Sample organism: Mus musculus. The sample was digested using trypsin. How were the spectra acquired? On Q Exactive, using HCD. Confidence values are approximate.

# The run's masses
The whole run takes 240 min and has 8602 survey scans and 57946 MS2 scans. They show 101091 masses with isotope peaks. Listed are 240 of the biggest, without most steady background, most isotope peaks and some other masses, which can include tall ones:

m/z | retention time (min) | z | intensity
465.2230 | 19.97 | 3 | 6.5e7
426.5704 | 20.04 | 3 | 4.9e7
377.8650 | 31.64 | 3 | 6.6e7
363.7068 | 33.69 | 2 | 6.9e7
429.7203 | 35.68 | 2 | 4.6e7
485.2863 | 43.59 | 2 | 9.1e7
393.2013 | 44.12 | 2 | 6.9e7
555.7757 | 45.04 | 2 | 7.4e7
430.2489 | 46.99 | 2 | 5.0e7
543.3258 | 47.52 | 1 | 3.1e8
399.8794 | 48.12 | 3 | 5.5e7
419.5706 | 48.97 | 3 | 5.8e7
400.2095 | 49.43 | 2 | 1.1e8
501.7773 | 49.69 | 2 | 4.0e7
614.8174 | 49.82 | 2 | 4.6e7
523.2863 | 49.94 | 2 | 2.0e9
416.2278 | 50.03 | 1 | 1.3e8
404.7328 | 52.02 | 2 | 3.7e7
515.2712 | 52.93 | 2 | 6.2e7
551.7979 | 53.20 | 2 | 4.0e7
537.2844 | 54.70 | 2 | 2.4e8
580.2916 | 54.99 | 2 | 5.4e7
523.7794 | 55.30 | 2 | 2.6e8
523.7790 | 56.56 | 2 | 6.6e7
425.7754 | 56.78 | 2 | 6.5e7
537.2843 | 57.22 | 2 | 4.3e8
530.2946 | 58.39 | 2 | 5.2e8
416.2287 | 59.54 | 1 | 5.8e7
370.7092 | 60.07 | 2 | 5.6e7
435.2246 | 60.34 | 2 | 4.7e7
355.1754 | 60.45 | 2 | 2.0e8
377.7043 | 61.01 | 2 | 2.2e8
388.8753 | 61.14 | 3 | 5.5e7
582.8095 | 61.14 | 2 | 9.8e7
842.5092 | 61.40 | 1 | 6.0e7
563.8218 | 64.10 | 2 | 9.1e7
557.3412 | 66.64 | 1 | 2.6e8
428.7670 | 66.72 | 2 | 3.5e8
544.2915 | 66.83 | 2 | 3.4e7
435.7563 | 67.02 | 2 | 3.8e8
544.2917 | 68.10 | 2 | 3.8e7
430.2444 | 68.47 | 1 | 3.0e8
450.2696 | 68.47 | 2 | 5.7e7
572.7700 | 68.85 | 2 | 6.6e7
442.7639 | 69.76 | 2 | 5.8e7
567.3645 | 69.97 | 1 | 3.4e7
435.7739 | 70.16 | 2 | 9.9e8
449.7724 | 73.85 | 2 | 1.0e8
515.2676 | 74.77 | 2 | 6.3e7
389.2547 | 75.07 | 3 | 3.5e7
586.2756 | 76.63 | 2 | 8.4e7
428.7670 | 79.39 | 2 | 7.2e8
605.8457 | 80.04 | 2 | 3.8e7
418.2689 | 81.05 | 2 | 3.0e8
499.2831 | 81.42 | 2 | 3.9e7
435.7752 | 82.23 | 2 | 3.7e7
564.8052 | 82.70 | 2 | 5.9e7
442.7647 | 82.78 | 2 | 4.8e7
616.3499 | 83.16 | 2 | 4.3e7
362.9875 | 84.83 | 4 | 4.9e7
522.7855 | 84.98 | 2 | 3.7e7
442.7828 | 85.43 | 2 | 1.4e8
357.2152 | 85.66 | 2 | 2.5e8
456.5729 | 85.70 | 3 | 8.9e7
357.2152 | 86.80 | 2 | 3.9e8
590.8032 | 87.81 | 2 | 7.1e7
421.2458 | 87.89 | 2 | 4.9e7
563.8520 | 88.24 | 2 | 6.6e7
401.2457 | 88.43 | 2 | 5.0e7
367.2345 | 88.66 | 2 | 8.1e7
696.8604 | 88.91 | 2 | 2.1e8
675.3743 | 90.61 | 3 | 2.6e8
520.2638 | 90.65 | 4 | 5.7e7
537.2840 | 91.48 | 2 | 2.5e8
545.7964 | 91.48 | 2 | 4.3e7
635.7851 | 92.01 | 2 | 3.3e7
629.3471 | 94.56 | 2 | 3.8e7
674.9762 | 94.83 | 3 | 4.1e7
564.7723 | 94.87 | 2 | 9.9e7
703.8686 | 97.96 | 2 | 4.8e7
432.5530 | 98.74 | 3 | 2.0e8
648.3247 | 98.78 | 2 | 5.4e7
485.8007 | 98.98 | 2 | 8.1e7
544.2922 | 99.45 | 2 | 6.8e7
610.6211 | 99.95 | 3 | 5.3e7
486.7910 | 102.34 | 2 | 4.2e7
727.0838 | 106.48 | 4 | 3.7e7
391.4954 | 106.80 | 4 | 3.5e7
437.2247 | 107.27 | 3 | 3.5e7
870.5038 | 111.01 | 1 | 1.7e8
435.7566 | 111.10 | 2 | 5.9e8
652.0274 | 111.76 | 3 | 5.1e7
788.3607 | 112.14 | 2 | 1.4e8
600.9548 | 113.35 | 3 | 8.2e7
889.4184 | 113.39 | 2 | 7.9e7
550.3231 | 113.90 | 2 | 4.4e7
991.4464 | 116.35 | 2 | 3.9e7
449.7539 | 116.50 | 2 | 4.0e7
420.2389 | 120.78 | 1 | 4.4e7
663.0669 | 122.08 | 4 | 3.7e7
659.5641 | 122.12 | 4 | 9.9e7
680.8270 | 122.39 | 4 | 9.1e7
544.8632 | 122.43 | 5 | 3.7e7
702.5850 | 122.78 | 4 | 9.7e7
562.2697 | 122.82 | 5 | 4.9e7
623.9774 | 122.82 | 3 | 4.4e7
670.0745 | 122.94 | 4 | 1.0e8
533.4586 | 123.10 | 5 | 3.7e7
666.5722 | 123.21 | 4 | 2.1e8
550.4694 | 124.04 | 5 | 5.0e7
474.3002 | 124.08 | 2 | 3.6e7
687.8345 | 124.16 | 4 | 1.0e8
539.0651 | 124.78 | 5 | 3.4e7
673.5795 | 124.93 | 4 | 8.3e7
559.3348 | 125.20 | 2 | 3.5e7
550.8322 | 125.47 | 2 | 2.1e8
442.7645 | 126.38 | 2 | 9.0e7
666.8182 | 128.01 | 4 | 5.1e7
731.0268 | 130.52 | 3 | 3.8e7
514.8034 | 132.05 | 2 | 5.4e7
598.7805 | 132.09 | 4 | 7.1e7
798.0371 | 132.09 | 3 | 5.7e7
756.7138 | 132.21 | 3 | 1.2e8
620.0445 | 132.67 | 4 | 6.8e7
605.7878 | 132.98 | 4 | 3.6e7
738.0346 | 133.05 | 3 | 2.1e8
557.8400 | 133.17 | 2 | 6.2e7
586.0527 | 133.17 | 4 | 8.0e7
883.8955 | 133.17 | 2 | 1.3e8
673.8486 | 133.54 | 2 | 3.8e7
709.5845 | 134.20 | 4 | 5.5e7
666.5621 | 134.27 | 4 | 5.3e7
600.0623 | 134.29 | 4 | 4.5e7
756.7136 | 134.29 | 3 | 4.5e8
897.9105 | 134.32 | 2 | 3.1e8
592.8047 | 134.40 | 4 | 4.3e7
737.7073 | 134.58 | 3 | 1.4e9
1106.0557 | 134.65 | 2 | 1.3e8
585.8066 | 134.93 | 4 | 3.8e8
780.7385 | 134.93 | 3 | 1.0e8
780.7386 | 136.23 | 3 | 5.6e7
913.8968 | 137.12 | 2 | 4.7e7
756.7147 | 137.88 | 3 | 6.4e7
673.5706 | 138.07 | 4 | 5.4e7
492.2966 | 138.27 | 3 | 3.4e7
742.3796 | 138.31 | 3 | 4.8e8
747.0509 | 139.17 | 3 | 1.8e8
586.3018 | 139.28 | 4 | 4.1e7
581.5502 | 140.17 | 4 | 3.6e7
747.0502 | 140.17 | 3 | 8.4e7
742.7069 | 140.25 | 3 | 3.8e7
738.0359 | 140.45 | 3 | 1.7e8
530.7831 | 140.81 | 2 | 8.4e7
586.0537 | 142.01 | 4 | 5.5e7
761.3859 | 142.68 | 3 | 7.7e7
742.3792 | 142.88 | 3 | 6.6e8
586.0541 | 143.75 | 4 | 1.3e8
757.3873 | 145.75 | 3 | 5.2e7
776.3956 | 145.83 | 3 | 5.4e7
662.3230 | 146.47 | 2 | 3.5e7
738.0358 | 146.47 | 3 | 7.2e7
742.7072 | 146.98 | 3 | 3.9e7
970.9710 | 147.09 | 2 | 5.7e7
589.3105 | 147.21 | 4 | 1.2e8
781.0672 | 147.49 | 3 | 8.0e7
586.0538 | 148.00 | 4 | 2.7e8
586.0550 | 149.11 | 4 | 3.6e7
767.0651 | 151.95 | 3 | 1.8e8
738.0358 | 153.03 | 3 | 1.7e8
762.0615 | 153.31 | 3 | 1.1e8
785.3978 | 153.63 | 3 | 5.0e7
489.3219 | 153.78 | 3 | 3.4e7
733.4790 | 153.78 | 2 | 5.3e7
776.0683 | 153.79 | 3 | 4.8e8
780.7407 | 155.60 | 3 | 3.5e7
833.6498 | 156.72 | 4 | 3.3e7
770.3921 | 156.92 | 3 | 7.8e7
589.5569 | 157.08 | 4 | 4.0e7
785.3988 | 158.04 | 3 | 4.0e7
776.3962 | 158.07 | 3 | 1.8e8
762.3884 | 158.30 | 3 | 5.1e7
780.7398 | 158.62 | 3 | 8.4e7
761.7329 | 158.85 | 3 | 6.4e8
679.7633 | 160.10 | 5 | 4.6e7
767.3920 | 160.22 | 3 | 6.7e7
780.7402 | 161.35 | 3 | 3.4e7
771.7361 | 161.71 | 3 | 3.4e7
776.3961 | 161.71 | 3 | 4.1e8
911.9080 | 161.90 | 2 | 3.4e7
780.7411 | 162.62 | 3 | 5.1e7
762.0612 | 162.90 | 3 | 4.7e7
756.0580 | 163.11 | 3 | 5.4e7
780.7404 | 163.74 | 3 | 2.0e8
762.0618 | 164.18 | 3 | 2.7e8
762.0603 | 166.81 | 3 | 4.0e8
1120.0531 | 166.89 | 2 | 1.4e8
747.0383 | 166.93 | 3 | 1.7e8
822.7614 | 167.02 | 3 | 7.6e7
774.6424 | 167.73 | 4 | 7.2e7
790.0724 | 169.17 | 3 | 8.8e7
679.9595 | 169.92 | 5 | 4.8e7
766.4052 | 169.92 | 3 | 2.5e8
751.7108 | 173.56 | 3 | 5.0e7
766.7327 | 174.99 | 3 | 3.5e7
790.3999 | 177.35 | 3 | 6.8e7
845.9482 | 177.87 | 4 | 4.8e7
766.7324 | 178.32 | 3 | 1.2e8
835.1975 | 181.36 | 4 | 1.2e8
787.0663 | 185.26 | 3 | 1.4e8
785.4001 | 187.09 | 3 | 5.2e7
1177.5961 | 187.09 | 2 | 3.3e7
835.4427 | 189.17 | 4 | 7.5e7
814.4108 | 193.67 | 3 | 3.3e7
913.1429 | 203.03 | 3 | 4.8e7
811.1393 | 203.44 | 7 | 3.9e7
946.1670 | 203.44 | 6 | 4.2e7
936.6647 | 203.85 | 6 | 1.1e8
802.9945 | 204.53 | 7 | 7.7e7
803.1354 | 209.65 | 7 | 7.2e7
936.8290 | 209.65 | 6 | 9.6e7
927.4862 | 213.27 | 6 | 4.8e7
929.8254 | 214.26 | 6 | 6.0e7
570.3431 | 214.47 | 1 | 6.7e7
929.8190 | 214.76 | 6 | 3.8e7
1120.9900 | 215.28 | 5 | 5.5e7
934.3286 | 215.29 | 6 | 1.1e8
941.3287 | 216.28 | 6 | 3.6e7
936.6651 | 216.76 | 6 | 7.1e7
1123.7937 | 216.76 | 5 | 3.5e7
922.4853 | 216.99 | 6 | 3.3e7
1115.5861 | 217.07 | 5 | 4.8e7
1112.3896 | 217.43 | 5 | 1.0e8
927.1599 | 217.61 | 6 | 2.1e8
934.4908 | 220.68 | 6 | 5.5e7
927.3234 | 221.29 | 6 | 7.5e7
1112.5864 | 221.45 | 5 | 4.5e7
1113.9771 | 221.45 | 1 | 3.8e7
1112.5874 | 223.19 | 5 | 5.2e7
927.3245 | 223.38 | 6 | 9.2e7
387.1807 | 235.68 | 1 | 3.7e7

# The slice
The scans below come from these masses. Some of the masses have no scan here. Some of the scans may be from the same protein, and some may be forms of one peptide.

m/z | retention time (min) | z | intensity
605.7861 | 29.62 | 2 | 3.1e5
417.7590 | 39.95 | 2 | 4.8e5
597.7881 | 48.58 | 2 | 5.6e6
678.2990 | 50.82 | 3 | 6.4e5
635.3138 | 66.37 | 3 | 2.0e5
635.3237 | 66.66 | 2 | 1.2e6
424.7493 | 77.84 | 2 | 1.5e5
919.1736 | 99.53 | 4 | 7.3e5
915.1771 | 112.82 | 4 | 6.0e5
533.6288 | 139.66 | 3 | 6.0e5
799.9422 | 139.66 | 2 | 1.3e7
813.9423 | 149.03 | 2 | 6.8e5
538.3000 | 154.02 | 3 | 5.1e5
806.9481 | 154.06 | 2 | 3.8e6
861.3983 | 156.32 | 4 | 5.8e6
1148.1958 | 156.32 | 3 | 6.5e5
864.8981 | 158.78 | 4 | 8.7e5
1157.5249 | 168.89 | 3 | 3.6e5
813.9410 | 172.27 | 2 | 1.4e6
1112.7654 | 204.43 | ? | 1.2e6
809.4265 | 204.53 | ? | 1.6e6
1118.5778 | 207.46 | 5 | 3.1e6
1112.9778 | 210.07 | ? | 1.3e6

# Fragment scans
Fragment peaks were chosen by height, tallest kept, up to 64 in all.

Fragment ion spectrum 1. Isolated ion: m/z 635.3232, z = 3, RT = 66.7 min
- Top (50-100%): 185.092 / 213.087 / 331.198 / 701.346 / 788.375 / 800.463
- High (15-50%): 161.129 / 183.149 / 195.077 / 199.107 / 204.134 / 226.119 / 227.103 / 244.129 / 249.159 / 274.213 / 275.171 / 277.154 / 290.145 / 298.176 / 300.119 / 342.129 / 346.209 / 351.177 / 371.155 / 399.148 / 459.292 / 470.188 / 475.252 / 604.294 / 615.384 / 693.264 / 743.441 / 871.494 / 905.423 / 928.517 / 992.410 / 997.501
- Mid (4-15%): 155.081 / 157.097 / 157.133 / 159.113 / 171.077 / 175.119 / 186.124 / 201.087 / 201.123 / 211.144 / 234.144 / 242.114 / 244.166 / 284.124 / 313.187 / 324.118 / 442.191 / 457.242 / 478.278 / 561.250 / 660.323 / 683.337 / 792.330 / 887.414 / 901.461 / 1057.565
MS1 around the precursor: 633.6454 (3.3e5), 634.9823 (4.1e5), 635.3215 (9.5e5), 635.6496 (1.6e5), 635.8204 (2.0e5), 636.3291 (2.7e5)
Leading candidate: DKTESVTSGPLSPEGSPSK picked at isotope +1 (good)
Identified fragments: y3-18^2 at 157.10 | b2-18 at 226.12 | b2-17 at 227.10 | y2 at 234.14 | internal-SGP at 242.11 | b2 at 244.13 | internal-PEG at 284.12 | internal-PLS at 298.18 | y3-18 at 313.19 | y3 at 331.20 | y7^2 at 351.18 | internal-SPEG at 371.16 | y5-18 at 457.24 | y5 at 475.25 | b5 at 561.25 | y6 at 604.29 | b6 at 660.32 | y7-18 at 683.34 | y7 at 701.35 | y8 at 788.38 | b9-18 at 887.41 | y9 at 901.46 | b9 at 905.42

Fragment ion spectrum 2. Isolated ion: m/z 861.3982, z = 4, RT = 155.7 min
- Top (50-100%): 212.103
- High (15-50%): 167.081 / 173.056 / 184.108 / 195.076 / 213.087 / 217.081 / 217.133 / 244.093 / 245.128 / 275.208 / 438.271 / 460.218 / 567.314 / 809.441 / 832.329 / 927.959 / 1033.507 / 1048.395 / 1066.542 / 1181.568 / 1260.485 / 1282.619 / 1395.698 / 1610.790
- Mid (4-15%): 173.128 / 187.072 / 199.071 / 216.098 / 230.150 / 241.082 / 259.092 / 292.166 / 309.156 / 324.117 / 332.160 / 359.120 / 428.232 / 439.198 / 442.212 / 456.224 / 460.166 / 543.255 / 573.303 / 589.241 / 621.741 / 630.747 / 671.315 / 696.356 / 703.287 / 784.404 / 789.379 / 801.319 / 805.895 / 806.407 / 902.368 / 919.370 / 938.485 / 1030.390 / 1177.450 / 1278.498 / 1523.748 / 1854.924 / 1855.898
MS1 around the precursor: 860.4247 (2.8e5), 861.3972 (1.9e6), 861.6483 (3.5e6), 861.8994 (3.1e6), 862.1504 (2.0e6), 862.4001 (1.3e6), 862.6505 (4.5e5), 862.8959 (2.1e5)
Leading candidate: GDADTKDESEETVPNPFSQLTDQELEEYKK (firm)
Identified fragments: b2 at 173.06 | internal-PN-28 at 184.11 | internal-DA at 187.07 | internal-DT-18 at 199.07 | internal-PN at 212.10 | a3 at 216.10 | internal-DT at 217.08 | internal-PF-28 at 217.13 | internal-TK at 230.15 | internal-EE-18 at 241.08 | b3 at 244.09 | internal-PF at 245.13 | internal-EE at 259.09 | y2 at 275.21 | internal-YK at 292.17 | internal-PNP at 309.16 | internal-PFS at 332.16 | b4 at 359.12 | y3 at 438.27 | internal-PNPF at 456.22 | b5 at 460.17 | internal-PFSQ at 460.22 | internal-PNPFS at 543.26 | y4 at 567.31 | internal-PFSQL at 573.30 | b12-18^2 at 630.75 | internal-PNPFSQ at 671.32 | y5 at 696.36 | b7 at 703.29 | y13^2 at 805.90 | y6 at 809.44 | b8 at 832.33 | b9 at 919.37 | y15^2 at 927.96 | y7 at 938.49 | b10-18 at 1030.39 | y17^2 at 1033.51 | y8 at 1066.54 | b11 at 1177.45 | y9 at 1181.57 | b12-18 at 1260.49 | b12 at 1278.50 | y10 at 1282.62 | y11 at 1395.70 | y12 at 1523.75 | y13 at 1610.79 | y15 at 1854.92

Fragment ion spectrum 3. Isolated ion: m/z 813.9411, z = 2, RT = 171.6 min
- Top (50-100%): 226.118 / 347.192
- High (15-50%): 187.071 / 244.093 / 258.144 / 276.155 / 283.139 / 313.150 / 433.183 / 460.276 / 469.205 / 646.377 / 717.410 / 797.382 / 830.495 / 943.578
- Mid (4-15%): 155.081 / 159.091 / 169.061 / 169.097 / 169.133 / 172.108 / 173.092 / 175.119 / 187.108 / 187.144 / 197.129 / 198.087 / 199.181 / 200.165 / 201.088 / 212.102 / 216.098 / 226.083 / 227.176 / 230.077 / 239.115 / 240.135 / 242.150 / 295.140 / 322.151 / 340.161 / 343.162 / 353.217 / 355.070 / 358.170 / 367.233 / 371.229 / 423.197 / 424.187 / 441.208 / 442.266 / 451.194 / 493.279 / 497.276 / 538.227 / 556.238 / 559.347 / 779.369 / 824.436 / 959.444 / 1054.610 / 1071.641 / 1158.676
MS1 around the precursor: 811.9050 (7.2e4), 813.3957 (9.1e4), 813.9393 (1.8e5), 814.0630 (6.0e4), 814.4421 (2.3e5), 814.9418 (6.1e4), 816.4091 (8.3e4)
Leading candidate: (fo)-SAGPQSQLLASVIAEK (fair); S(fo)AGPQSQLLASVIAEK (speculative)
The doubt is over which residue is modified.
Identified fragments, taking the likeliest candidate: internal-GP at 155.08 | b2-18 at 169.06 | internal-SV-18 at 169.10 | internal-AE-28 at 173.09 | b2 at 187.07 | internal-SV at 187.11 | internal-LL-28 at 199.18 | internal-AE at 201.09 | a3 at 216.10 | b3-18 at 226.08 | internal-PQ at 226.12 | internal-LL at 227.18 | internal-QL at 242.15 | b3 at 244.09 | y2-18 at 258.14 | y2 at 276.16 | internal-GPQ at 283.14 | internal-PQS-18 at 295.14 | internal-PQS at 313.15 | y3 at 347.19 | internal-LASV at 371.23 | a5 at 441.21 | y4-18 at 442.27 | b5-18 at 451.19 | y4 at 460.28 | b5 at 469.21 | b6-18 at 538.23 | b6 at 556.24 | y5 at 559.35 | y6 at 646.38 | y7 at 717.41 | b8-18 at 779.37 | b8 at 797.38 | y8 at 830.50 | y9 at 943.58 | y10-17 at 1054.61 | y10 at 1071.64 | y11 at 1158.68

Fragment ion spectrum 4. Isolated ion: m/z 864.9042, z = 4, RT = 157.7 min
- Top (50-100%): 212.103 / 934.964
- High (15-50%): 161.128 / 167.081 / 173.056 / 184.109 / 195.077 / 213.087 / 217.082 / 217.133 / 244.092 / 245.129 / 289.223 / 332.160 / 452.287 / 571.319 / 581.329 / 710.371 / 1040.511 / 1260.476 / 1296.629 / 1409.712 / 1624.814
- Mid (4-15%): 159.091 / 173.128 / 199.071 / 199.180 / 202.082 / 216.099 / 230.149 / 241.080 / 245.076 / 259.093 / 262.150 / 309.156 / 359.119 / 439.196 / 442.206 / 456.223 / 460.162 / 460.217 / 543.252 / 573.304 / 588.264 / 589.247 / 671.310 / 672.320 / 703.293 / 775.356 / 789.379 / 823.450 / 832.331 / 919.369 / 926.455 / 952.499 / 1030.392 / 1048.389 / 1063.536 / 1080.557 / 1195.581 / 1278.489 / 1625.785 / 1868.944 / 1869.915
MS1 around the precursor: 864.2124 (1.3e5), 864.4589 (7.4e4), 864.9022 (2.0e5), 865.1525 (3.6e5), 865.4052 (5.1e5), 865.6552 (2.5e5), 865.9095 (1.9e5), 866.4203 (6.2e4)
Compared with scan 2, this peptide measures about 14.02 Da heavier. Recurring here: that scan's b2, b3, b4, b5, b7, b8, b9 and b12. Shifted by that mass: that scan's y2 to 289.22, y3 to 452.29, y4 to 581.33, y5 to 710.37, y6 to 823.45.
Leading candidate: GDADTKDESEETVPNPFSQLTDQELEEYKK(me) (fair); GDADTKDESEETVPNPFSQLTDQELEEYK(me)K (speculative)
The doubt is over which residue is modified.
Identified fragments, taking the likeliest candidate: y1 at 161.13 | b2 at 173.06 | internal-PN-28 at 184.11 | internal-DT-18 at 199.07 | internal-PN at 212.10 | a3 at 216.10 | internal-DT at 217.08 | internal-PF-28 at 217.13 | internal-TK at 230.15 | internal-EE-18 at 241.08 | b3 at 244.09 | internal-DE at 245.08 | internal-PF at 245.13 | internal-EE at 259.09 | y2 at 289.22 | internal-PNP at 309.16 | internal-PFS at 332.16 | b4 at 359.12 | y3 at 452.29 | internal-PNPF at 456.22 | b5 at 460.16 | internal-PFSQ at 460.22 | internal-PNPFS at 543.25 | internal-PFSQL at 573.30 | y4 at 581.33 | b6 at 588.26 | internal-PNPFSQ at 671.31 | b7 at 703.29 | y5 at 710.37 | y6 at 823.45 | b8 at 832.33 | b9 at 919.37 | y15-17^2 at 926.46 | y15^2 at 934.96 | y7 at 952.50 | b10-18 at 1030.39 | y17^2 at 1040.51 | y8-17 at 1063.54 | y8 at 1080.56 | y9 at 1195.58 | b12-18 at 1260.48 | b12 at 1278.49 | y10 at 1296.63 | y11 at 1409.71 | y13 at 1624.81 | y15 at 1868.94

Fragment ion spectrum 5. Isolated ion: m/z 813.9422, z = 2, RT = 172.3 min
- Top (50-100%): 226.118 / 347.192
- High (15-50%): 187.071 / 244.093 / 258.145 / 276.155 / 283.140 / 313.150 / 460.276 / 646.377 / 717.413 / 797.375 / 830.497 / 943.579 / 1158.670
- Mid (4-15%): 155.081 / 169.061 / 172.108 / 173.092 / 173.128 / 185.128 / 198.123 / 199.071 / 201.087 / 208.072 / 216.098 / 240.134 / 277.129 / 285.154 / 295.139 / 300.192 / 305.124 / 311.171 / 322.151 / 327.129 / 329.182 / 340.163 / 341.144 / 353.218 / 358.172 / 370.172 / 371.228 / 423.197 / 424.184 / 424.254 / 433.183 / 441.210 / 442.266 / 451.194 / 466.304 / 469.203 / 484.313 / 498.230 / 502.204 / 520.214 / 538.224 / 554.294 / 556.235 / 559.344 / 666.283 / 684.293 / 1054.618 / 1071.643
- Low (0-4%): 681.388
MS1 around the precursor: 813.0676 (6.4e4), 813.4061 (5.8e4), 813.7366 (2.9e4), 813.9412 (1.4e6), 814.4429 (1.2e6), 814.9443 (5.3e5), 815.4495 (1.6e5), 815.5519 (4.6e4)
Leading candidate: (fo)-SAGPQSQLLASVIAEK (good)
Identified fragments: internal-GP at 155.08 | b2-18 at 169.06 | internal-AE-28 at 173.09 | internal-LA at 185.13 | b2 at 187.07 | internal-PQ-28 at 198.12 | internal-AE at 201.09 | a3 at 216.10 | internal-PQ at 226.12 | b3 at 244.09 | y2-18 at 258.15 | y2 at 276.16 | internal-GPQ at 283.14 | internal-SVI at 300.19 | a4 at 313.15 | y3-18 at 329.18 | b4 at 341.14 | y3 at 347.19 | internal-GPQS at 370.17 | internal-LASV at 371.23 | a5 at 441.21 | y4-18 at 442.27 | b5-18 at 451.19 | y4 at 460.28 | b5 at 469.20 | b6-18 at 538.22 | internal-PQSQL at 554.29 | b6 at 556.24 | y5 at 559.34 | y6 at 646.38 | b7-18 at 666.28 | b7 at 684.29 | y7 at 717.41 | b8 at 797.38 | y8 at 830.50 | y9 at 943.58 | y10-17 at 1054.62 | y10 at 1071.64 | y11 at 1158.67

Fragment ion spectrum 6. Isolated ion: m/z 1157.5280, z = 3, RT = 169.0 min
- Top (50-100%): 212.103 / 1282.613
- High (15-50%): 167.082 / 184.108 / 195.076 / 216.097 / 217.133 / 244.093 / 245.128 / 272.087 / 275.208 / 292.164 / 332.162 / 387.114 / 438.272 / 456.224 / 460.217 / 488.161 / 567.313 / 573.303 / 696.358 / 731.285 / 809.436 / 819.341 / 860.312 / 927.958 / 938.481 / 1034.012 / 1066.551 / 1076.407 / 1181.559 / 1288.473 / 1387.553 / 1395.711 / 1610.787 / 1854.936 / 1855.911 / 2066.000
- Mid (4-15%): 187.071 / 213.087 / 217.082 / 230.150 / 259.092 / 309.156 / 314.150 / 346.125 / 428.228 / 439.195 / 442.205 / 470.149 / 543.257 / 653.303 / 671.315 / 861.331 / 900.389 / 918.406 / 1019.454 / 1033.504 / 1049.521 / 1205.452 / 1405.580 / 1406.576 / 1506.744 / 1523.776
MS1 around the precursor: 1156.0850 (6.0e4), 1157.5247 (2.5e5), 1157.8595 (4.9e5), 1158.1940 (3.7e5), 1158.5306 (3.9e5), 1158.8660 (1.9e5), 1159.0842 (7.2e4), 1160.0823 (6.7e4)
Against scan 2, this peptide measures about 28.00 Da heavier. Recurring here: that scan's y9, y10, y11, y12, y13, y15, y15^2 and y17^2. Shifted by that mass: that scan's b3 to 272.09, b4 to 387.11, b5 to 488.16, b7 to 731.29, b8 to 860.31.
Leading candidate: (fo)-GDADTKDESEETVPNPFSQLTDQELEEYKK (good)
Identified fragments: internal-PN-28 at 184.11 | internal-DA at 187.07 | internal-PN at 212.10 | internal-SQ at 216.10 | internal-DT at 217.08 | internal-PF-28 at 217.13 | internal-TK at 230.15 | a3 at 244.09 | internal-PF at 245.13 | internal-EE at 259.09 | b3 at 272.09 | y2 at 275.21 | internal-YK at 292.16 | internal-PNP at 309.16 | internal-PFS-18 at 314.15 | internal-PFS at 332.16 | internal-ESE at 346.13 | b4 at 387.11 | y3 at 438.27 | internal-PNPF at 456.22 | internal-PFSQ at 460.22 | b5-18 at 470.15 | b5 at 488.16 | internal-PNPFS at 543.26 | y4 at 567.31 | internal-PFSQL at 573.30 | internal-PNPFSQ at 671.32 | y5 at 696.36 | b7 at 731.29 | y6 at 809.44 | b8 at 860.31 | y15^2 at 927.96 | y7 at 938.48 | y17^2 at 1033.50 | y17^2 M+1 at 1034.01 | y8-17 at 1049.52 | y8 at 1066.55 | b10 at 1076.41 | y9 at 1181.56 | b11 at 1205.45 | y10 at 1282.61 | b12-18 at 1288.47 | b13-18 at 1387.55 | y11 at 1395.71 | b13 at 1405.58 | b13 M+1 at 1406.58 | y12-17 at 1506.74 | y12 at 1523.78 | y13 at 1610.79 | y15 at 1854.94 | y17 at 2066.00

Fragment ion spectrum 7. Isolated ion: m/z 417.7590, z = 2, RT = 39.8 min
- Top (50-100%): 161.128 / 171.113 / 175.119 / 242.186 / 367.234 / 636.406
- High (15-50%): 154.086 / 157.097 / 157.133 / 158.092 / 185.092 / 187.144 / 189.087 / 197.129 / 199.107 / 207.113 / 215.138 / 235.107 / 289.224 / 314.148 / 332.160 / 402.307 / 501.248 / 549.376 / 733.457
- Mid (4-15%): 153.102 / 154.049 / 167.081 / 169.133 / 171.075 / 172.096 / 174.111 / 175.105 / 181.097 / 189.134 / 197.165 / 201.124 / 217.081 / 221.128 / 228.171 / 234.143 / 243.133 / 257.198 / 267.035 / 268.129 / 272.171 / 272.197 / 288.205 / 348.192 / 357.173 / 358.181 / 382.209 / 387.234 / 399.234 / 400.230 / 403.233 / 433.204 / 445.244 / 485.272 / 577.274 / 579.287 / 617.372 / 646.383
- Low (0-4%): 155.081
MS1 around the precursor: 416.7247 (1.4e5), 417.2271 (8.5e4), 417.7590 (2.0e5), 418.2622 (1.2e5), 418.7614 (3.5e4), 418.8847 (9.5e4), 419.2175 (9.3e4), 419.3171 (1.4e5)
Leading candidate: TPSFLKK(me) (fair); TPSFLK(me)K (speculative)
The doubt is over which residue is modified.
Identified fragments, taking the likeliest candidate: internal-PS-28 at 157.10 | y1 at 161.13 | internal-PS-18 at 167.08 | a2 at 171.11 | b2-18 at 181.10 | internal-PS at 185.09 | b2 at 199.11 | internal-SF-28 at 207.11 | internal-SF at 235.11 | internal-LK at 242.19 | b3-18 at 268.13 | y2-17 at 272.20 | y2 at 289.22 | internal-PSF-18 at 314.15 | internal-PSF at 332.16 | internal-SFL at 348.19 | y6^2 at 367.23 | y3 at 402.31 | b4 at 433.20 | internal-PSFL at 445.24 | y4 at 549.38 | y5 at 636.41 | y6 at 733.46

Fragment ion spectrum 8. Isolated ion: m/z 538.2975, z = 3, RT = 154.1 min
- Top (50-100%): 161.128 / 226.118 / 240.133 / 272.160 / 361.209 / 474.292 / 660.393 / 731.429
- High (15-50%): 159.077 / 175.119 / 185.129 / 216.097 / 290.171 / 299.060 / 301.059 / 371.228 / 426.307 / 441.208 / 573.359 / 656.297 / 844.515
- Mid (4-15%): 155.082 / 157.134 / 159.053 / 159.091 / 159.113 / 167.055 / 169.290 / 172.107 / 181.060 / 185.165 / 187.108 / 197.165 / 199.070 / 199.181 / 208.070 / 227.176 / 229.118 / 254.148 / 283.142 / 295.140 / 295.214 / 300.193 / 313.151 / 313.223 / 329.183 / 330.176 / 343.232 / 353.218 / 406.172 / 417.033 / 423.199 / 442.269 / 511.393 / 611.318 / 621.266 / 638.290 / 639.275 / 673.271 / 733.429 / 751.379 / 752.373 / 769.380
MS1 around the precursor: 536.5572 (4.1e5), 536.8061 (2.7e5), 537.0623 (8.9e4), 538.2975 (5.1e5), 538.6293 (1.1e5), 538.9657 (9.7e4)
Leading candidate: SAGPQSQLLASVIAE(me)K (fair); SAGPQSQLLASVIAEK(me) (speculative)
The doubt is over which residue is modified.
Identified fragments, taking the likeliest candidate: internal-GP at 155.08 | internal-LA-28 at 157.13 | b2 at 159.08 | internal-SV-28 at 159.11 | internal-LA at 185.13 | internal-SV at 187.11 | internal-LL-28 at 199.18 | b3 at 216.10 | internal-PQ at 226.12 | internal-LL at 227.18 | y2-18 at 272.16 | internal-GPQ at 283.14 | y2 at 290.17 | b4-18 at 295.14 | internal-SVI at 300.19 | b4 at 313.15 | internal-SQL at 329.18 | y3 at 361.21 | internal-LASV at 371.23 | b5-18 at 423.20 | b5 at 441.21 | internal-SQLL at 442.27 | y4 at 474.29 | y5 at 573.36 | b7-18 at 638.29 | b7-17 at 639.28 | b7 at 656.30 | y6 at 660.39 | y7 at 731.43 | b8-18 at 751.38 | b8 at 769.38 | y8 at 844.52

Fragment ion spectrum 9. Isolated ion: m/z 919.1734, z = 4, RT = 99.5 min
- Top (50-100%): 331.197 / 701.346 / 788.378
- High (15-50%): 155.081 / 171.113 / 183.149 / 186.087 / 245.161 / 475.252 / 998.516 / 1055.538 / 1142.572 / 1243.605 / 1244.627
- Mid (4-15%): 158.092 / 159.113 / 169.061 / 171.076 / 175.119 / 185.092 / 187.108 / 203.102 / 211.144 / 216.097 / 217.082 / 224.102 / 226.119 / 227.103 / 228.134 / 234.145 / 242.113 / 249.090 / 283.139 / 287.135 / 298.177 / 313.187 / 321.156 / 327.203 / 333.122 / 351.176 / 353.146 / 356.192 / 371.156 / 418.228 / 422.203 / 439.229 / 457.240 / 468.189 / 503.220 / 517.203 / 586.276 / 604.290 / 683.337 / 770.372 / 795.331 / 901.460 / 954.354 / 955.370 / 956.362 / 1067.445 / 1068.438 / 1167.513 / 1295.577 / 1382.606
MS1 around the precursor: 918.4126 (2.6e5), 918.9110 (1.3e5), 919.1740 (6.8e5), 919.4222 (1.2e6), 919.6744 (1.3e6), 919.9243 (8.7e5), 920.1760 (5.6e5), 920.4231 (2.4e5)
Leading candidate: GLGQM(ox)TTNADTDGDSYKDKTESVTSGPLSPEGSPSK (good)
Identified fragments: internal-GP at 155.08 | internal-GQ-28 at 158.09 | internal-SV-28 at 159.11 | b2 at 171.11 | internal-PL-28 at 183.15 | internal-SP at 185.09 | internal-GQ at 186.09 | internal-SV at 187.11 | internal-TT at 203.10 | internal-PL at 211.14 | internal-TN at 216.10 | internal-DT at 217.08 | internal-SGP-18 at 224.10 | internal-PE at 227.10 | b3 at 228.13 | y2 at 234.15 | internal-SGP at 242.11 | internal-M(ox)T at 249.09 | internal-TNA at 287.14 | internal-PLS at 298.18 | y3-18 at 313.19 | y3 at 331.20 | internal-GQM(ox) at 333.12 | y7^2 at 351.18 | b4 at 356.19 | internal-SPEG at 371.16 | y4 at 418.23 | b5-64 at 439.23 | y5-18 at 457.24 | y5 at 475.25 | y6 at 604.29 | y7-18 at 683.34 | y7 at 701.35 | y8-18 at 770.37 | y8 at 788.38 | y9 at 901.46 | y10 at 998.52 | y11 at 1055.54 | y12 at 1142.57 | y13 at 1243.61

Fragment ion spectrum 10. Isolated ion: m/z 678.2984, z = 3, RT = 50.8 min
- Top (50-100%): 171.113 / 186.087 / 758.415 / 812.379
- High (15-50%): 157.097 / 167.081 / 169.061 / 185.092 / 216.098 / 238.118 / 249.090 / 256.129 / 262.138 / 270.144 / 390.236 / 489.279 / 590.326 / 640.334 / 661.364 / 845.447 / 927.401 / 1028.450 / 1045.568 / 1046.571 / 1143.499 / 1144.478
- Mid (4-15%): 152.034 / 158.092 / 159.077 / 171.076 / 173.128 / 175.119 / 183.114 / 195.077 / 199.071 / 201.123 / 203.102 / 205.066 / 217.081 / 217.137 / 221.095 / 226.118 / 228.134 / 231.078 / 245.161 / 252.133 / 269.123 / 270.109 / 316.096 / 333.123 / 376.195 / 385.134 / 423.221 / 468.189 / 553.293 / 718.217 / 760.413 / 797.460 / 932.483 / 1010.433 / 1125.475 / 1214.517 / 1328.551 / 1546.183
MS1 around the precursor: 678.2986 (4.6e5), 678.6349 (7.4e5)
Leading candidate: GLGQM(ox)TTNADTDGDSYKDK (firm)
Identified fragments: b2 at 171.11 | b3 at 228.13 | y2 at 262.14 | internal-GQM(ox) at 333.12 | y3 at 390.24 | y4 at 553.29 | y5 at 640.33 | y7 at 812.38 | y8 at 927.40 | y9-18 at 1010.43 | y9 at 1028.45 | y10-18 at 1125.48 | y10 at 1143.50 | y11 at 1214.52 | y12 at 1328.55

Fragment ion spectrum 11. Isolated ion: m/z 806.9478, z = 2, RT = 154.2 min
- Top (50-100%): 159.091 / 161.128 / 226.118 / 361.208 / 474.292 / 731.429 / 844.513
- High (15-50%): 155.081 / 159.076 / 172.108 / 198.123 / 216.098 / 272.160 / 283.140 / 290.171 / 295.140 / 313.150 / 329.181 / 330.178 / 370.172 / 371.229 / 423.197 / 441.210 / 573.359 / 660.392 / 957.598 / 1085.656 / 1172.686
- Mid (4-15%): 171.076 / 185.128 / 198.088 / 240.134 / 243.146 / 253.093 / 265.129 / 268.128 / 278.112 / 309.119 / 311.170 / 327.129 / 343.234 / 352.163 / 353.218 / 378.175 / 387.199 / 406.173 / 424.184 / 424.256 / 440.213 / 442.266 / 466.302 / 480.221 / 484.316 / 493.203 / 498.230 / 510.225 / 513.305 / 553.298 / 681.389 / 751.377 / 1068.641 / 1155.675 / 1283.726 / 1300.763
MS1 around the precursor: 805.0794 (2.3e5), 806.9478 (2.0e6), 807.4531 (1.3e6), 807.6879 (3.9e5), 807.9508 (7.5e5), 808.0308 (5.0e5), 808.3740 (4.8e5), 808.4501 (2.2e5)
Leading candidate: SAGPQSQLLASVIAE(me)K (tentative); SAGPQSQLLASVIAEK(me) (tentative)
The doubt is over which residue is modified.
Identified fragments, taking the likeliest candidate: internal-GP at 155.08 | b2 at 159.08 | internal-LA at 185.13 | b3-18 at 198.09 | internal-PQ-28 at 198.12 | b3 at 216.10 | internal-PQ at 226.12 | y2-18 at 272.16 | internal-GPQ at 283.14 | y2 at 290.17 | b4-18 at 295.14 | internal-SQL-18 at 311.17 | b4 at 313.15 | internal-SQL at 329.18 | y3 at 361.21 | internal-GPQS at 370.17 | internal-LASV at 371.23 | b5-18 at 423.20 | b5-17 at 424.18 | b5 at 441.21 | internal-SQLL at 442.27 | y4 at 474.29 | b6-18 at 510.23 | y5 at 573.36 | y6 at 660.39 | y7 at 731.43 | b8-18 at 751.38 | y8 at 844.51 | y9 at 957.60 | y10 at 1085.66 | y11 at 1172.69 | y12-17 at 1283.73

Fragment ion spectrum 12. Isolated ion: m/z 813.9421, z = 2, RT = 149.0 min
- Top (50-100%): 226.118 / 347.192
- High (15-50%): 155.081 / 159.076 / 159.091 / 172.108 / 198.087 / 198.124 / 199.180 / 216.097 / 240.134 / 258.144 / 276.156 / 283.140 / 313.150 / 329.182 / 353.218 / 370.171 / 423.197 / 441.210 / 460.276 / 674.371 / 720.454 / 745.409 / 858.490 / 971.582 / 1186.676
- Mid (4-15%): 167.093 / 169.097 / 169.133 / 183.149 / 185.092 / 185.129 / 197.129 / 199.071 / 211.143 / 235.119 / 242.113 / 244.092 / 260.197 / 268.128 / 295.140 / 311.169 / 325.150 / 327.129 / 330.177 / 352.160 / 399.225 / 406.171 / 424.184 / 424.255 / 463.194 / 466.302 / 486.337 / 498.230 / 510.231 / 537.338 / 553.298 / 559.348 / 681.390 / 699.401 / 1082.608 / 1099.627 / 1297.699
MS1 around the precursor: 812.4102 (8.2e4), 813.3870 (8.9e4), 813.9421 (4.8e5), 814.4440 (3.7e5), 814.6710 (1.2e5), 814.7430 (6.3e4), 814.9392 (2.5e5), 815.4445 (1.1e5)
Same precursor as scan 5, but 23 min earlier. A modification may sit on another residue here, which would move the fragments between the two sites. The peaks in common include scan 5's y2, y3, y4 and y5.
Leading candidate: SAGPQSQLLAS(fo)VIAEK (good)
Identified fragments: internal-GP at 155.08 | b2 at 159.08 | internal-LA at 185.13 | b3-18 at 198.09 | internal-PQ-28 at 198.12 | b3 at 216.10 | internal-PQ at 226.12 | y2-18 at 258.14 | y2 at 276.16 | internal-GPQ at 283.14 | b4-18 at 295.14 | b4 at 313.15 | y3-18 at 329.18 | y3 at 347.19 | internal-GPQS at 370.17 | internal-LAS(fo)V at 399.23 | b5-18 at 423.20 | b5-17 at 424.18 | b5 at 441.21 | y4 at 460.28 | b6-18 at 510.23 | y5 at 559.35 | y6 at 674.37 | y7 at 745.41 | y8 at 858.49 | y9 at 971.58 | y10-17 at 1082.61 | y10 at 1099.63 | y11 at 1186.68 | y12-17 at 1297.70

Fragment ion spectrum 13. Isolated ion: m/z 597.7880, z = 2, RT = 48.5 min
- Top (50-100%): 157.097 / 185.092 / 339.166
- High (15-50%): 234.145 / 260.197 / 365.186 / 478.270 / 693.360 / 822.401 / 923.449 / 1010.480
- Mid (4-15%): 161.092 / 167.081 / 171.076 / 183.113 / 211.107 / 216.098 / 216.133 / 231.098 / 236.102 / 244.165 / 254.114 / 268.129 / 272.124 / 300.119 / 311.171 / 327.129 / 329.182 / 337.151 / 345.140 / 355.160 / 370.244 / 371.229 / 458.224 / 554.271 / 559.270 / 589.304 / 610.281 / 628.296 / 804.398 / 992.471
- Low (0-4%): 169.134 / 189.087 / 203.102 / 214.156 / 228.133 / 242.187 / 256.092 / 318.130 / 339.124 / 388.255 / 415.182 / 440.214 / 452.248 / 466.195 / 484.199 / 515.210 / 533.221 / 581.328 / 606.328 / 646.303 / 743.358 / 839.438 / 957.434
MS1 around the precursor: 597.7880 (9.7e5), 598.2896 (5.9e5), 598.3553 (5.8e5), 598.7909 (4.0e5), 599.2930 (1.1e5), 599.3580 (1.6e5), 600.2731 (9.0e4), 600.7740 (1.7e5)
Leading candidate: SPSTESQLMSK (firm)
Identified fragments: a2 at 157.10 | internal-ST-28 at 161.09 | b2-18 at 167.08 | internal-ST-18 at 171.08 | b2 at 185.09 | internal-ST at 189.09 | internal-TE-28 at 203.10 | internal-SQ at 216.10 | y2-18 at 216.13 | internal-TE at 231.10 | y2 at 234.15 | b3-18 at 254.11 | b3 at 272.12 | internal-STE-18 at 300.12 | internal-SQL-18 at 311.17 | internal-STE at 318.13 | internal-ESQ-18 at 327.13 | internal-SQL at 329.18 | internal-ESQ at 345.14 | b4-18 at 355.16 | y3 at 365.19 | internal-PSTE at 415.18 | internal-ESQL at 458.22 | y4 at 478.27 | b5-18 at 484.20 | y10^2 at 554.27 | y5-17 at 589.30 | y5 at 606.33 | y6 at 693.36 | y7-18 at 804.40 | y7 at 822.40 | y8 at 923.45 | y9-18 at 992.47 | y9 at 1010.48

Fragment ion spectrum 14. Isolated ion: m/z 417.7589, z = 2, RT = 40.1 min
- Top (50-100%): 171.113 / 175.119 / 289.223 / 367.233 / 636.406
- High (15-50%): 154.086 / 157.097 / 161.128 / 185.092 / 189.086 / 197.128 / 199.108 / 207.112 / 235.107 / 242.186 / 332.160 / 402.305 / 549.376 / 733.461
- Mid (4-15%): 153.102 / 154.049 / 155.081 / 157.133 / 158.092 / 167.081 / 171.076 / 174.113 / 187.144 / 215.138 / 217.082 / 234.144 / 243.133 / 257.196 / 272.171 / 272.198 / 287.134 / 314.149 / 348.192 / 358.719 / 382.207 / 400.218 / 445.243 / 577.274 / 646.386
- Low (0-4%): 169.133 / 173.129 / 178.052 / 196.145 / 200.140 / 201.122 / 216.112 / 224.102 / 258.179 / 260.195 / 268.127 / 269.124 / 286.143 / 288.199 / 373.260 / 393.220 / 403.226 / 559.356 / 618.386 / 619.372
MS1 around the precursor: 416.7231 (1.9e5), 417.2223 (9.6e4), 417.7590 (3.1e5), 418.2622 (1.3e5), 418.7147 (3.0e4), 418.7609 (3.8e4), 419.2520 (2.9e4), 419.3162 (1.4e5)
Leading candidate: TPSFLKK(me) (fair); TPSFLK(me)K (speculative)
The doubt is over which residue is modified.
Identified fragments, taking the likeliest candidate: internal-PS-28 at 157.10 | y1 at 161.13 | internal-PS-18 at 167.08 | a2 at 171.11 | internal-PS at 185.09 | b2 at 199.11 | internal-SF-28 at 207.11 | internal-SF at 235.11 | internal-LK at 242.19 | b3-18 at 268.13 | y2-17 at 272.20 | b3 at 286.14 | y2 at 289.22 | internal-PSF-18 at 314.15 | internal-PSF at 332.16 | internal-SFL at 348.19 | y6-17^2 at 358.72 | y6^2 at 367.23 | y3 at 402.31 | internal-PSFL at 445.24 | y4 at 549.38 | y5 at 636.41 | y6 at 733.46

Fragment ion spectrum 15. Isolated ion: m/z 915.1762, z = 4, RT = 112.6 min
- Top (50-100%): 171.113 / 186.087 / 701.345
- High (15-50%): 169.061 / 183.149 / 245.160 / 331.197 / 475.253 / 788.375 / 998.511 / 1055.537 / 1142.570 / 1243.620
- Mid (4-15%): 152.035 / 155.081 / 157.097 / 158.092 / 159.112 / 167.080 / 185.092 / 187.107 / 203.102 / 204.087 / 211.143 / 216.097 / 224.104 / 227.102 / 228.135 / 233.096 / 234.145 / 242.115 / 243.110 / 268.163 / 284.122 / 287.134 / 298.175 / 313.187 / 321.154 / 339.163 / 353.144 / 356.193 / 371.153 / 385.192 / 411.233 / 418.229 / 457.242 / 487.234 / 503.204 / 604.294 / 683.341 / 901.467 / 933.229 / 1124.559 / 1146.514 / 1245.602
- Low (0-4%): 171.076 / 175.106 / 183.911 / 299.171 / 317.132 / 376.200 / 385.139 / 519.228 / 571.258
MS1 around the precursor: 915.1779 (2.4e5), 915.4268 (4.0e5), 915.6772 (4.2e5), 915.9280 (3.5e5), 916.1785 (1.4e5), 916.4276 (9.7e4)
Compared with scan 9, the neutral mass is about 15.99 Da lighter. Recurring here: that scan's y6, y7, y8, y9, y10, y11, y12 and y13.
Leading candidate: GLGQMTTNADTDGDSYKDKTESVTSGPLSPEGSPSK (good)
Identified fragments: internal-GP at 155.08 | y3-18^2 at 157.10 | internal-GQ-28 at 158.09 | internal-SV-28 at 159.11 | internal-SP-18 at 167.08 | b2 at 171.11 | internal-TT-28 at 175.11 | internal-PL-28 at 183.15 | internal-SP at 185.09 | internal-GQ at 186.09 | internal-SV at 187.11 | internal-TT at 203.10 | internal-PL at 211.14 | internal-TN at 216.10 | internal-SGP-18 at 224.10 | internal-PE at 227.10 | b3 at 228.14 | internal-MT at 233.10 | y2 at 234.15 | internal-SGP at 242.12 | internal-GPL at 268.16 | internal-PEG at 284.12 | internal-TNA at 287.13 | internal-PLS at 298.18 | internal-LGQ at 299.17 | y3-18 at 313.19 | y3 at 331.20 | b4-17 at 339.16 | b4 at 356.19 | internal-SPEG at 371.15 | y4 at 418.23 | y5-18 at 457.24 | y5 at 475.25 | b5 at 487.23 | b6-17 at 571.26 | y6 at 604.29 | y7-18 at 683.34 | y7 at 701.35 | y8 at 788.38 | y9 at 901.47 | y10 at 998.51 | y11 at 1055.54 | y12-18 at 1124.56 | y12 at 1142.57 | y13 at 1243.62

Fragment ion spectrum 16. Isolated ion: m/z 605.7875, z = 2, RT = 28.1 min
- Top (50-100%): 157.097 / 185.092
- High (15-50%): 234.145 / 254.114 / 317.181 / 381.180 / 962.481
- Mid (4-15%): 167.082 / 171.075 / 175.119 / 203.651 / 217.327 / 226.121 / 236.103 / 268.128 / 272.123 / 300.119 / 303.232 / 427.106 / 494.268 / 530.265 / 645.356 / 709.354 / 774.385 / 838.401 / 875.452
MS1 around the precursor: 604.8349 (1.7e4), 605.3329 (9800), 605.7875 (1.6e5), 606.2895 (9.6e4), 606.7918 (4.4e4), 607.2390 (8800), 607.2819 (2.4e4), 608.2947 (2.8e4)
Relative to scan 13, the neutral mass is about 16.00 Da heavier. Recurring here: scan 13's b2, b3 and y2. Shifted by that mass: that scan's y3 to 381.18, y4 to 494.27, y6 to 709.35, y7 to 838.40.
Leading candidate: SPSTESQLM(ox)SK (firm)
Identified fragments: a2 at 157.10 | b2-18 at 167.08 | b2 at 185.09 | y2 at 234.15 | b3-18 at 254.11 | b3 at 272.12 | y3-64 at 317.18 | y3 at 381.18 | y4 at 494.27 | y6-64 at 645.36 | y6 at 709.35 | y7 at 838.40 | y8-64 at 875.45 | y9-64 at 962.48

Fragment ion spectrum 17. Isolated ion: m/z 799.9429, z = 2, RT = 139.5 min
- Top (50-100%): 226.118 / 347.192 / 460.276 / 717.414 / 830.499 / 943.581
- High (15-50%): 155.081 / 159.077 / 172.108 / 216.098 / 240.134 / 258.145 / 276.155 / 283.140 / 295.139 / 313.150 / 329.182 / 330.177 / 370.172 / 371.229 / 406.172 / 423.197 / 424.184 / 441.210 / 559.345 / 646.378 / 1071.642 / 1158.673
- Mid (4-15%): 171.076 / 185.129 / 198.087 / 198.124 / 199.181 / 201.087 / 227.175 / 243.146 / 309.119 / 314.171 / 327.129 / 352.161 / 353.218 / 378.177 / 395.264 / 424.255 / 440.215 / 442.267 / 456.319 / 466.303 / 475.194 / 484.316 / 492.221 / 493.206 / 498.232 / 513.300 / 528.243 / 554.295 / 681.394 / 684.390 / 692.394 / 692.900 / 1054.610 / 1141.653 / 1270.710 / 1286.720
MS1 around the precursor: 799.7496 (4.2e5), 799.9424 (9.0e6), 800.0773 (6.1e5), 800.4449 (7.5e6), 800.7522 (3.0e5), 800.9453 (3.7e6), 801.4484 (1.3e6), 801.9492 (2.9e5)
Compared with scan 12, this peptide measures about 28.00 Da lighter. Recurring here: scan 12's b2, b3, b4, b5, y2, y3, y4 and y5. Shifted by that mass: that scan's y6 to 646.38, y7 to 717.41, y8 to 830.50, y9 to 943.58, y10 to 1071.64.
Leading candidate: SAGPQSQLLASVIAEK (firm)
Identified fragments: internal-GP at 155.08 | b2 at 159.08 | internal-LA at 185.13 | b3-18 at 198.09 | internal-PQ-28 at 198.12 | internal-LL-28 at 199.18 | internal-AE at 201.09 | b3 at 216.10 | internal-PQ at 226.12 | internal-LL at 227.18 | y2-18 at 258.15 | y2 at 276.16 | internal-GPQ at 283.14 | b4-18 at 295.14 | b4 at 313.15 | internal-IAE at 314.17 | y3-18 at 329.18 | y3 at 347.19 | internal-GPQS at 370.17 | internal-LASV at 371.23 | b5-18 at 423.20 | b5-17 at 424.18 | b5 at 441.21 | y4-18 at 442.27 | y4 at 460.28 | b6 at 528.24 | internal-PQSQL at 554.30 | y5 at 559.35 | y6 at 646.38 | y13^2 at 692.39 | y13^2 M+1 at 692.90 | y7 at 717.41 | y8 at 830.50 | y9 at 943.58 | y10-17 at 1054.61 | y10 at 1071.64 | y11-17 at 1141.65 | y11 at 1158.67 | y12 at 1286.72

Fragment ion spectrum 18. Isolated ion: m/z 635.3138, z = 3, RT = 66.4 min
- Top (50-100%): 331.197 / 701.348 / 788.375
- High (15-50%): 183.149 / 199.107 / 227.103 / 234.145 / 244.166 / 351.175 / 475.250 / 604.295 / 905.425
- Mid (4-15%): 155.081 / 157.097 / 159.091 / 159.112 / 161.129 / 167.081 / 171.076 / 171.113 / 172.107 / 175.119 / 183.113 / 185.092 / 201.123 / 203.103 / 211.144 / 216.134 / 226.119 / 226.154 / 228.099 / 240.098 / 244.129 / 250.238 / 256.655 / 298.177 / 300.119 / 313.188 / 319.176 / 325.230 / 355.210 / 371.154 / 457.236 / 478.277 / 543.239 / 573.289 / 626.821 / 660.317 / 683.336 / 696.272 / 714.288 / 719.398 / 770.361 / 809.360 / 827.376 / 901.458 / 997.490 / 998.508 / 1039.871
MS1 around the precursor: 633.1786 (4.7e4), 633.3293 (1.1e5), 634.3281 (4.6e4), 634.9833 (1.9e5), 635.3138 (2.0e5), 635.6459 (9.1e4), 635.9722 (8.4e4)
Leading candidate: DKTESVTSGPLSPEGSPSK picked at isotope +1 (firm)
Identified fragments: internal-GP at 155.08 | y3-18^2 at 157.10 | internal-SP-18 at 167.08 | internal-VT-18 at 183.11 | internal-PL-28 at 183.15 | internal-SP at 185.09 | internal-VT at 201.12 | internal-PL at 211.14 | a2 at 216.13 | b2-18 at 226.12 | b2-17 at 227.10 | y2 at 234.15 | b2 at 244.13 | internal-PLS at 298.18 | y3-18 at 313.19 | y3 at 331.20 | y7^2 at 351.18 | internal-SPEG at 371.15 | y5-18 at 457.24 | y5 at 475.25 | b5-18 at 543.24 | y6 at 604.30 | b6 at 660.32 | y7-18 at 683.34 | y7 at 701.35 | y8-18 at 770.36 | y8 at 788.38 | y9 at 901.46 | b9 at 905.43 | y10 at 998.51

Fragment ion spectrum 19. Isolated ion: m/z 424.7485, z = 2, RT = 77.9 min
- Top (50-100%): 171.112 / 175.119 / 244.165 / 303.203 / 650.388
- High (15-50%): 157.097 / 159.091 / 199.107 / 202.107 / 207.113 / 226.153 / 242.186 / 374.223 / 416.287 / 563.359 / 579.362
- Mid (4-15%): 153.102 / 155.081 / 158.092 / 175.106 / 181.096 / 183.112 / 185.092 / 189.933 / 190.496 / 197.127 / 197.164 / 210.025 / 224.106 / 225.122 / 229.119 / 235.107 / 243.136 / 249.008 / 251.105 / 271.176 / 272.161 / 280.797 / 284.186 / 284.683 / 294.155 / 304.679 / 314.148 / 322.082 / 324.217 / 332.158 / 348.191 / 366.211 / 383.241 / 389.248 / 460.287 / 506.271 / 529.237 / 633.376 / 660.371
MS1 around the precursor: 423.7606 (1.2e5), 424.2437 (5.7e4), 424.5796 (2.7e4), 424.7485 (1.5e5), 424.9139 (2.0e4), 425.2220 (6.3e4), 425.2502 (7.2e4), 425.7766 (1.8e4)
Leading candidate: TPSFLK(fo)K (tentative); TPSFLKK(fo) (speculative)
The doubt is over which residue is modified.
Identified fragments, taking the likeliest candidate: a2 at 171.11 | b2-18 at 181.10 | b2 at 199.11 | y2 at 303.20 | internal-PSF-18 at 314.15 | internal-PSF at 332.16 | internal-SFL at 348.19 | y6^2 at 374.22 | y3 at 416.29 | y4 at 563.36 | y5 at 650.39

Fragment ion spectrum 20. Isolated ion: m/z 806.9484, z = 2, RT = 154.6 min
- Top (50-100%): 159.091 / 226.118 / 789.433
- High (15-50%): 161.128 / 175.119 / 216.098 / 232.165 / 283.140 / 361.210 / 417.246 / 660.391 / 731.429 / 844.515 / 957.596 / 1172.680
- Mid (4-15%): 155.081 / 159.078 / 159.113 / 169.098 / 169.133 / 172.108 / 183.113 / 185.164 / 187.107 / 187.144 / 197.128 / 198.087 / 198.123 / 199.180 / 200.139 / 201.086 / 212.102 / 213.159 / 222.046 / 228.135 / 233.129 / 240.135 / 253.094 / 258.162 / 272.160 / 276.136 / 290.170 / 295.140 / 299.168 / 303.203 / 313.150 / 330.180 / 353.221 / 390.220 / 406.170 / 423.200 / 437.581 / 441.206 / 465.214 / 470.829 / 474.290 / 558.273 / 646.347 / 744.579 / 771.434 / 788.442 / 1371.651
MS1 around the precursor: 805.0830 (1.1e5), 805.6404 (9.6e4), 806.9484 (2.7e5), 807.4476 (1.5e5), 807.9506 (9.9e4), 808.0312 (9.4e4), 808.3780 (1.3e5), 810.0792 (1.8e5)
Against scan 17, this peptide measures about 14.01 Da heavier. Recurring here: that scan's b2, b3, b4 and b5. Moved by the same mass: scan 17's y2 to 290.17, y3 to 361.21, y4 to 474.29, y6 to 660.39, y7 to 731.43.
Leading candidate: SAGPQSQLLASVIAE(me)K (tentative); SAGPQSQLLASVIAEK(me) (speculative)
The doubt is over which residue is modified.
Identified fragments, taking the likeliest candidate: b2 at 159.08 | b3-18 at 198.09 | b3 at 216.10 | internal-AGP at 226.12 | y2-18 at 272.16 | internal-GPQ at 283.14 | y2 at 290.17 | b4-18 at 295.14 | b4 at 313.15 | y3 at 361.21 | b5-18 at 423.20 | b5 at 441.21 | y4 at 474.29 | y6 at 660.39 | y7 at 731.43 | y8 at 844.52 | y9 at 957.60 | y11 at 1172.68

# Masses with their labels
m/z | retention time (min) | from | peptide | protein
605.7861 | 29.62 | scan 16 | SPSTESQLM(ox)SK | Add2
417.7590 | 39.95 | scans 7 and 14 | TPSFLKK(me) (site uncertain) | Add2 (or a close relative)
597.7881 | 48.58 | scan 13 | SPSTESQLMSK | Add2
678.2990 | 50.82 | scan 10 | GLGQM(ox)TTNADTDGDSYKDK | Add2
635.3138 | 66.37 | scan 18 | DKTESVTSGPLSPEGSPSK picked at isotope +1 | Add2
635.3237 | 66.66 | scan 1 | DKTESVTSGPLSPEGSPSK picked at isotope +1 | Add2
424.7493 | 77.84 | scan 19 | TPSFLK(fo)K (site uncertain) | Add2 (or a close relative)
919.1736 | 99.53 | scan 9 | GLGQM(ox)TTNADTDGDSYKDKTESVTSGPLSPEGSPSK | Add2
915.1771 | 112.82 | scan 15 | GLGQMTTNADTDGDSYKDKTESVTSGPLSPEGSPSK | Add2
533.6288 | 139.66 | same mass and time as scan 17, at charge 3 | SAGPQSQLLASVIAEK | Add2
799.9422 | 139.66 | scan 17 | SAGPQSQLLASVIAEK | Add2
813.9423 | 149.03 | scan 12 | SAGPQSQLLAS(fo)VIAEK | Add2
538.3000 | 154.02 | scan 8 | SAGPQSQLLASVIAE(me)K (site uncertain) | Add2
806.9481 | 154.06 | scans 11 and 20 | SAGPQSQLLASVIAE(me)K (site uncertain) | Add2
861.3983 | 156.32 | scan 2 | GDADTKDESEETVPNPFSQLTDQELEEYKK | Add2
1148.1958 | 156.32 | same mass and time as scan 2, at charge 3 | GDADTKDESEETVPNPFSQLTDQELEEYKK | Add2
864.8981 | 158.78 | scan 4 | GDADTKDESEETVPNPFSQLTDQELEEYKK(me) (site uncertain) | Add2
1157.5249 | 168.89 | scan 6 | (fo)-GDADTKDESEETVPNPFSQLTDQELEEYKK | Add2
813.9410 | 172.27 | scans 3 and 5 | (fo)-SAGPQSQLLASVIAEK | Add2
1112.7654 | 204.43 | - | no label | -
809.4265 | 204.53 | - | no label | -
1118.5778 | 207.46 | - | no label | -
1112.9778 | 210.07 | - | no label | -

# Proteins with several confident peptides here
- Scans 1, 2, 3, 4, 5, 6, 7, 8, 9, 10, 11, 12, 13, 14, 15, 16, 17, 18, 19 and 20: 7 peptides of Beta-adducin (Add2, Q9QYB8). These scans cover residues 512-527, 530-570, 664-699 and 710-716 of its 725 residues. 1 of the peptides could also come from a close relative.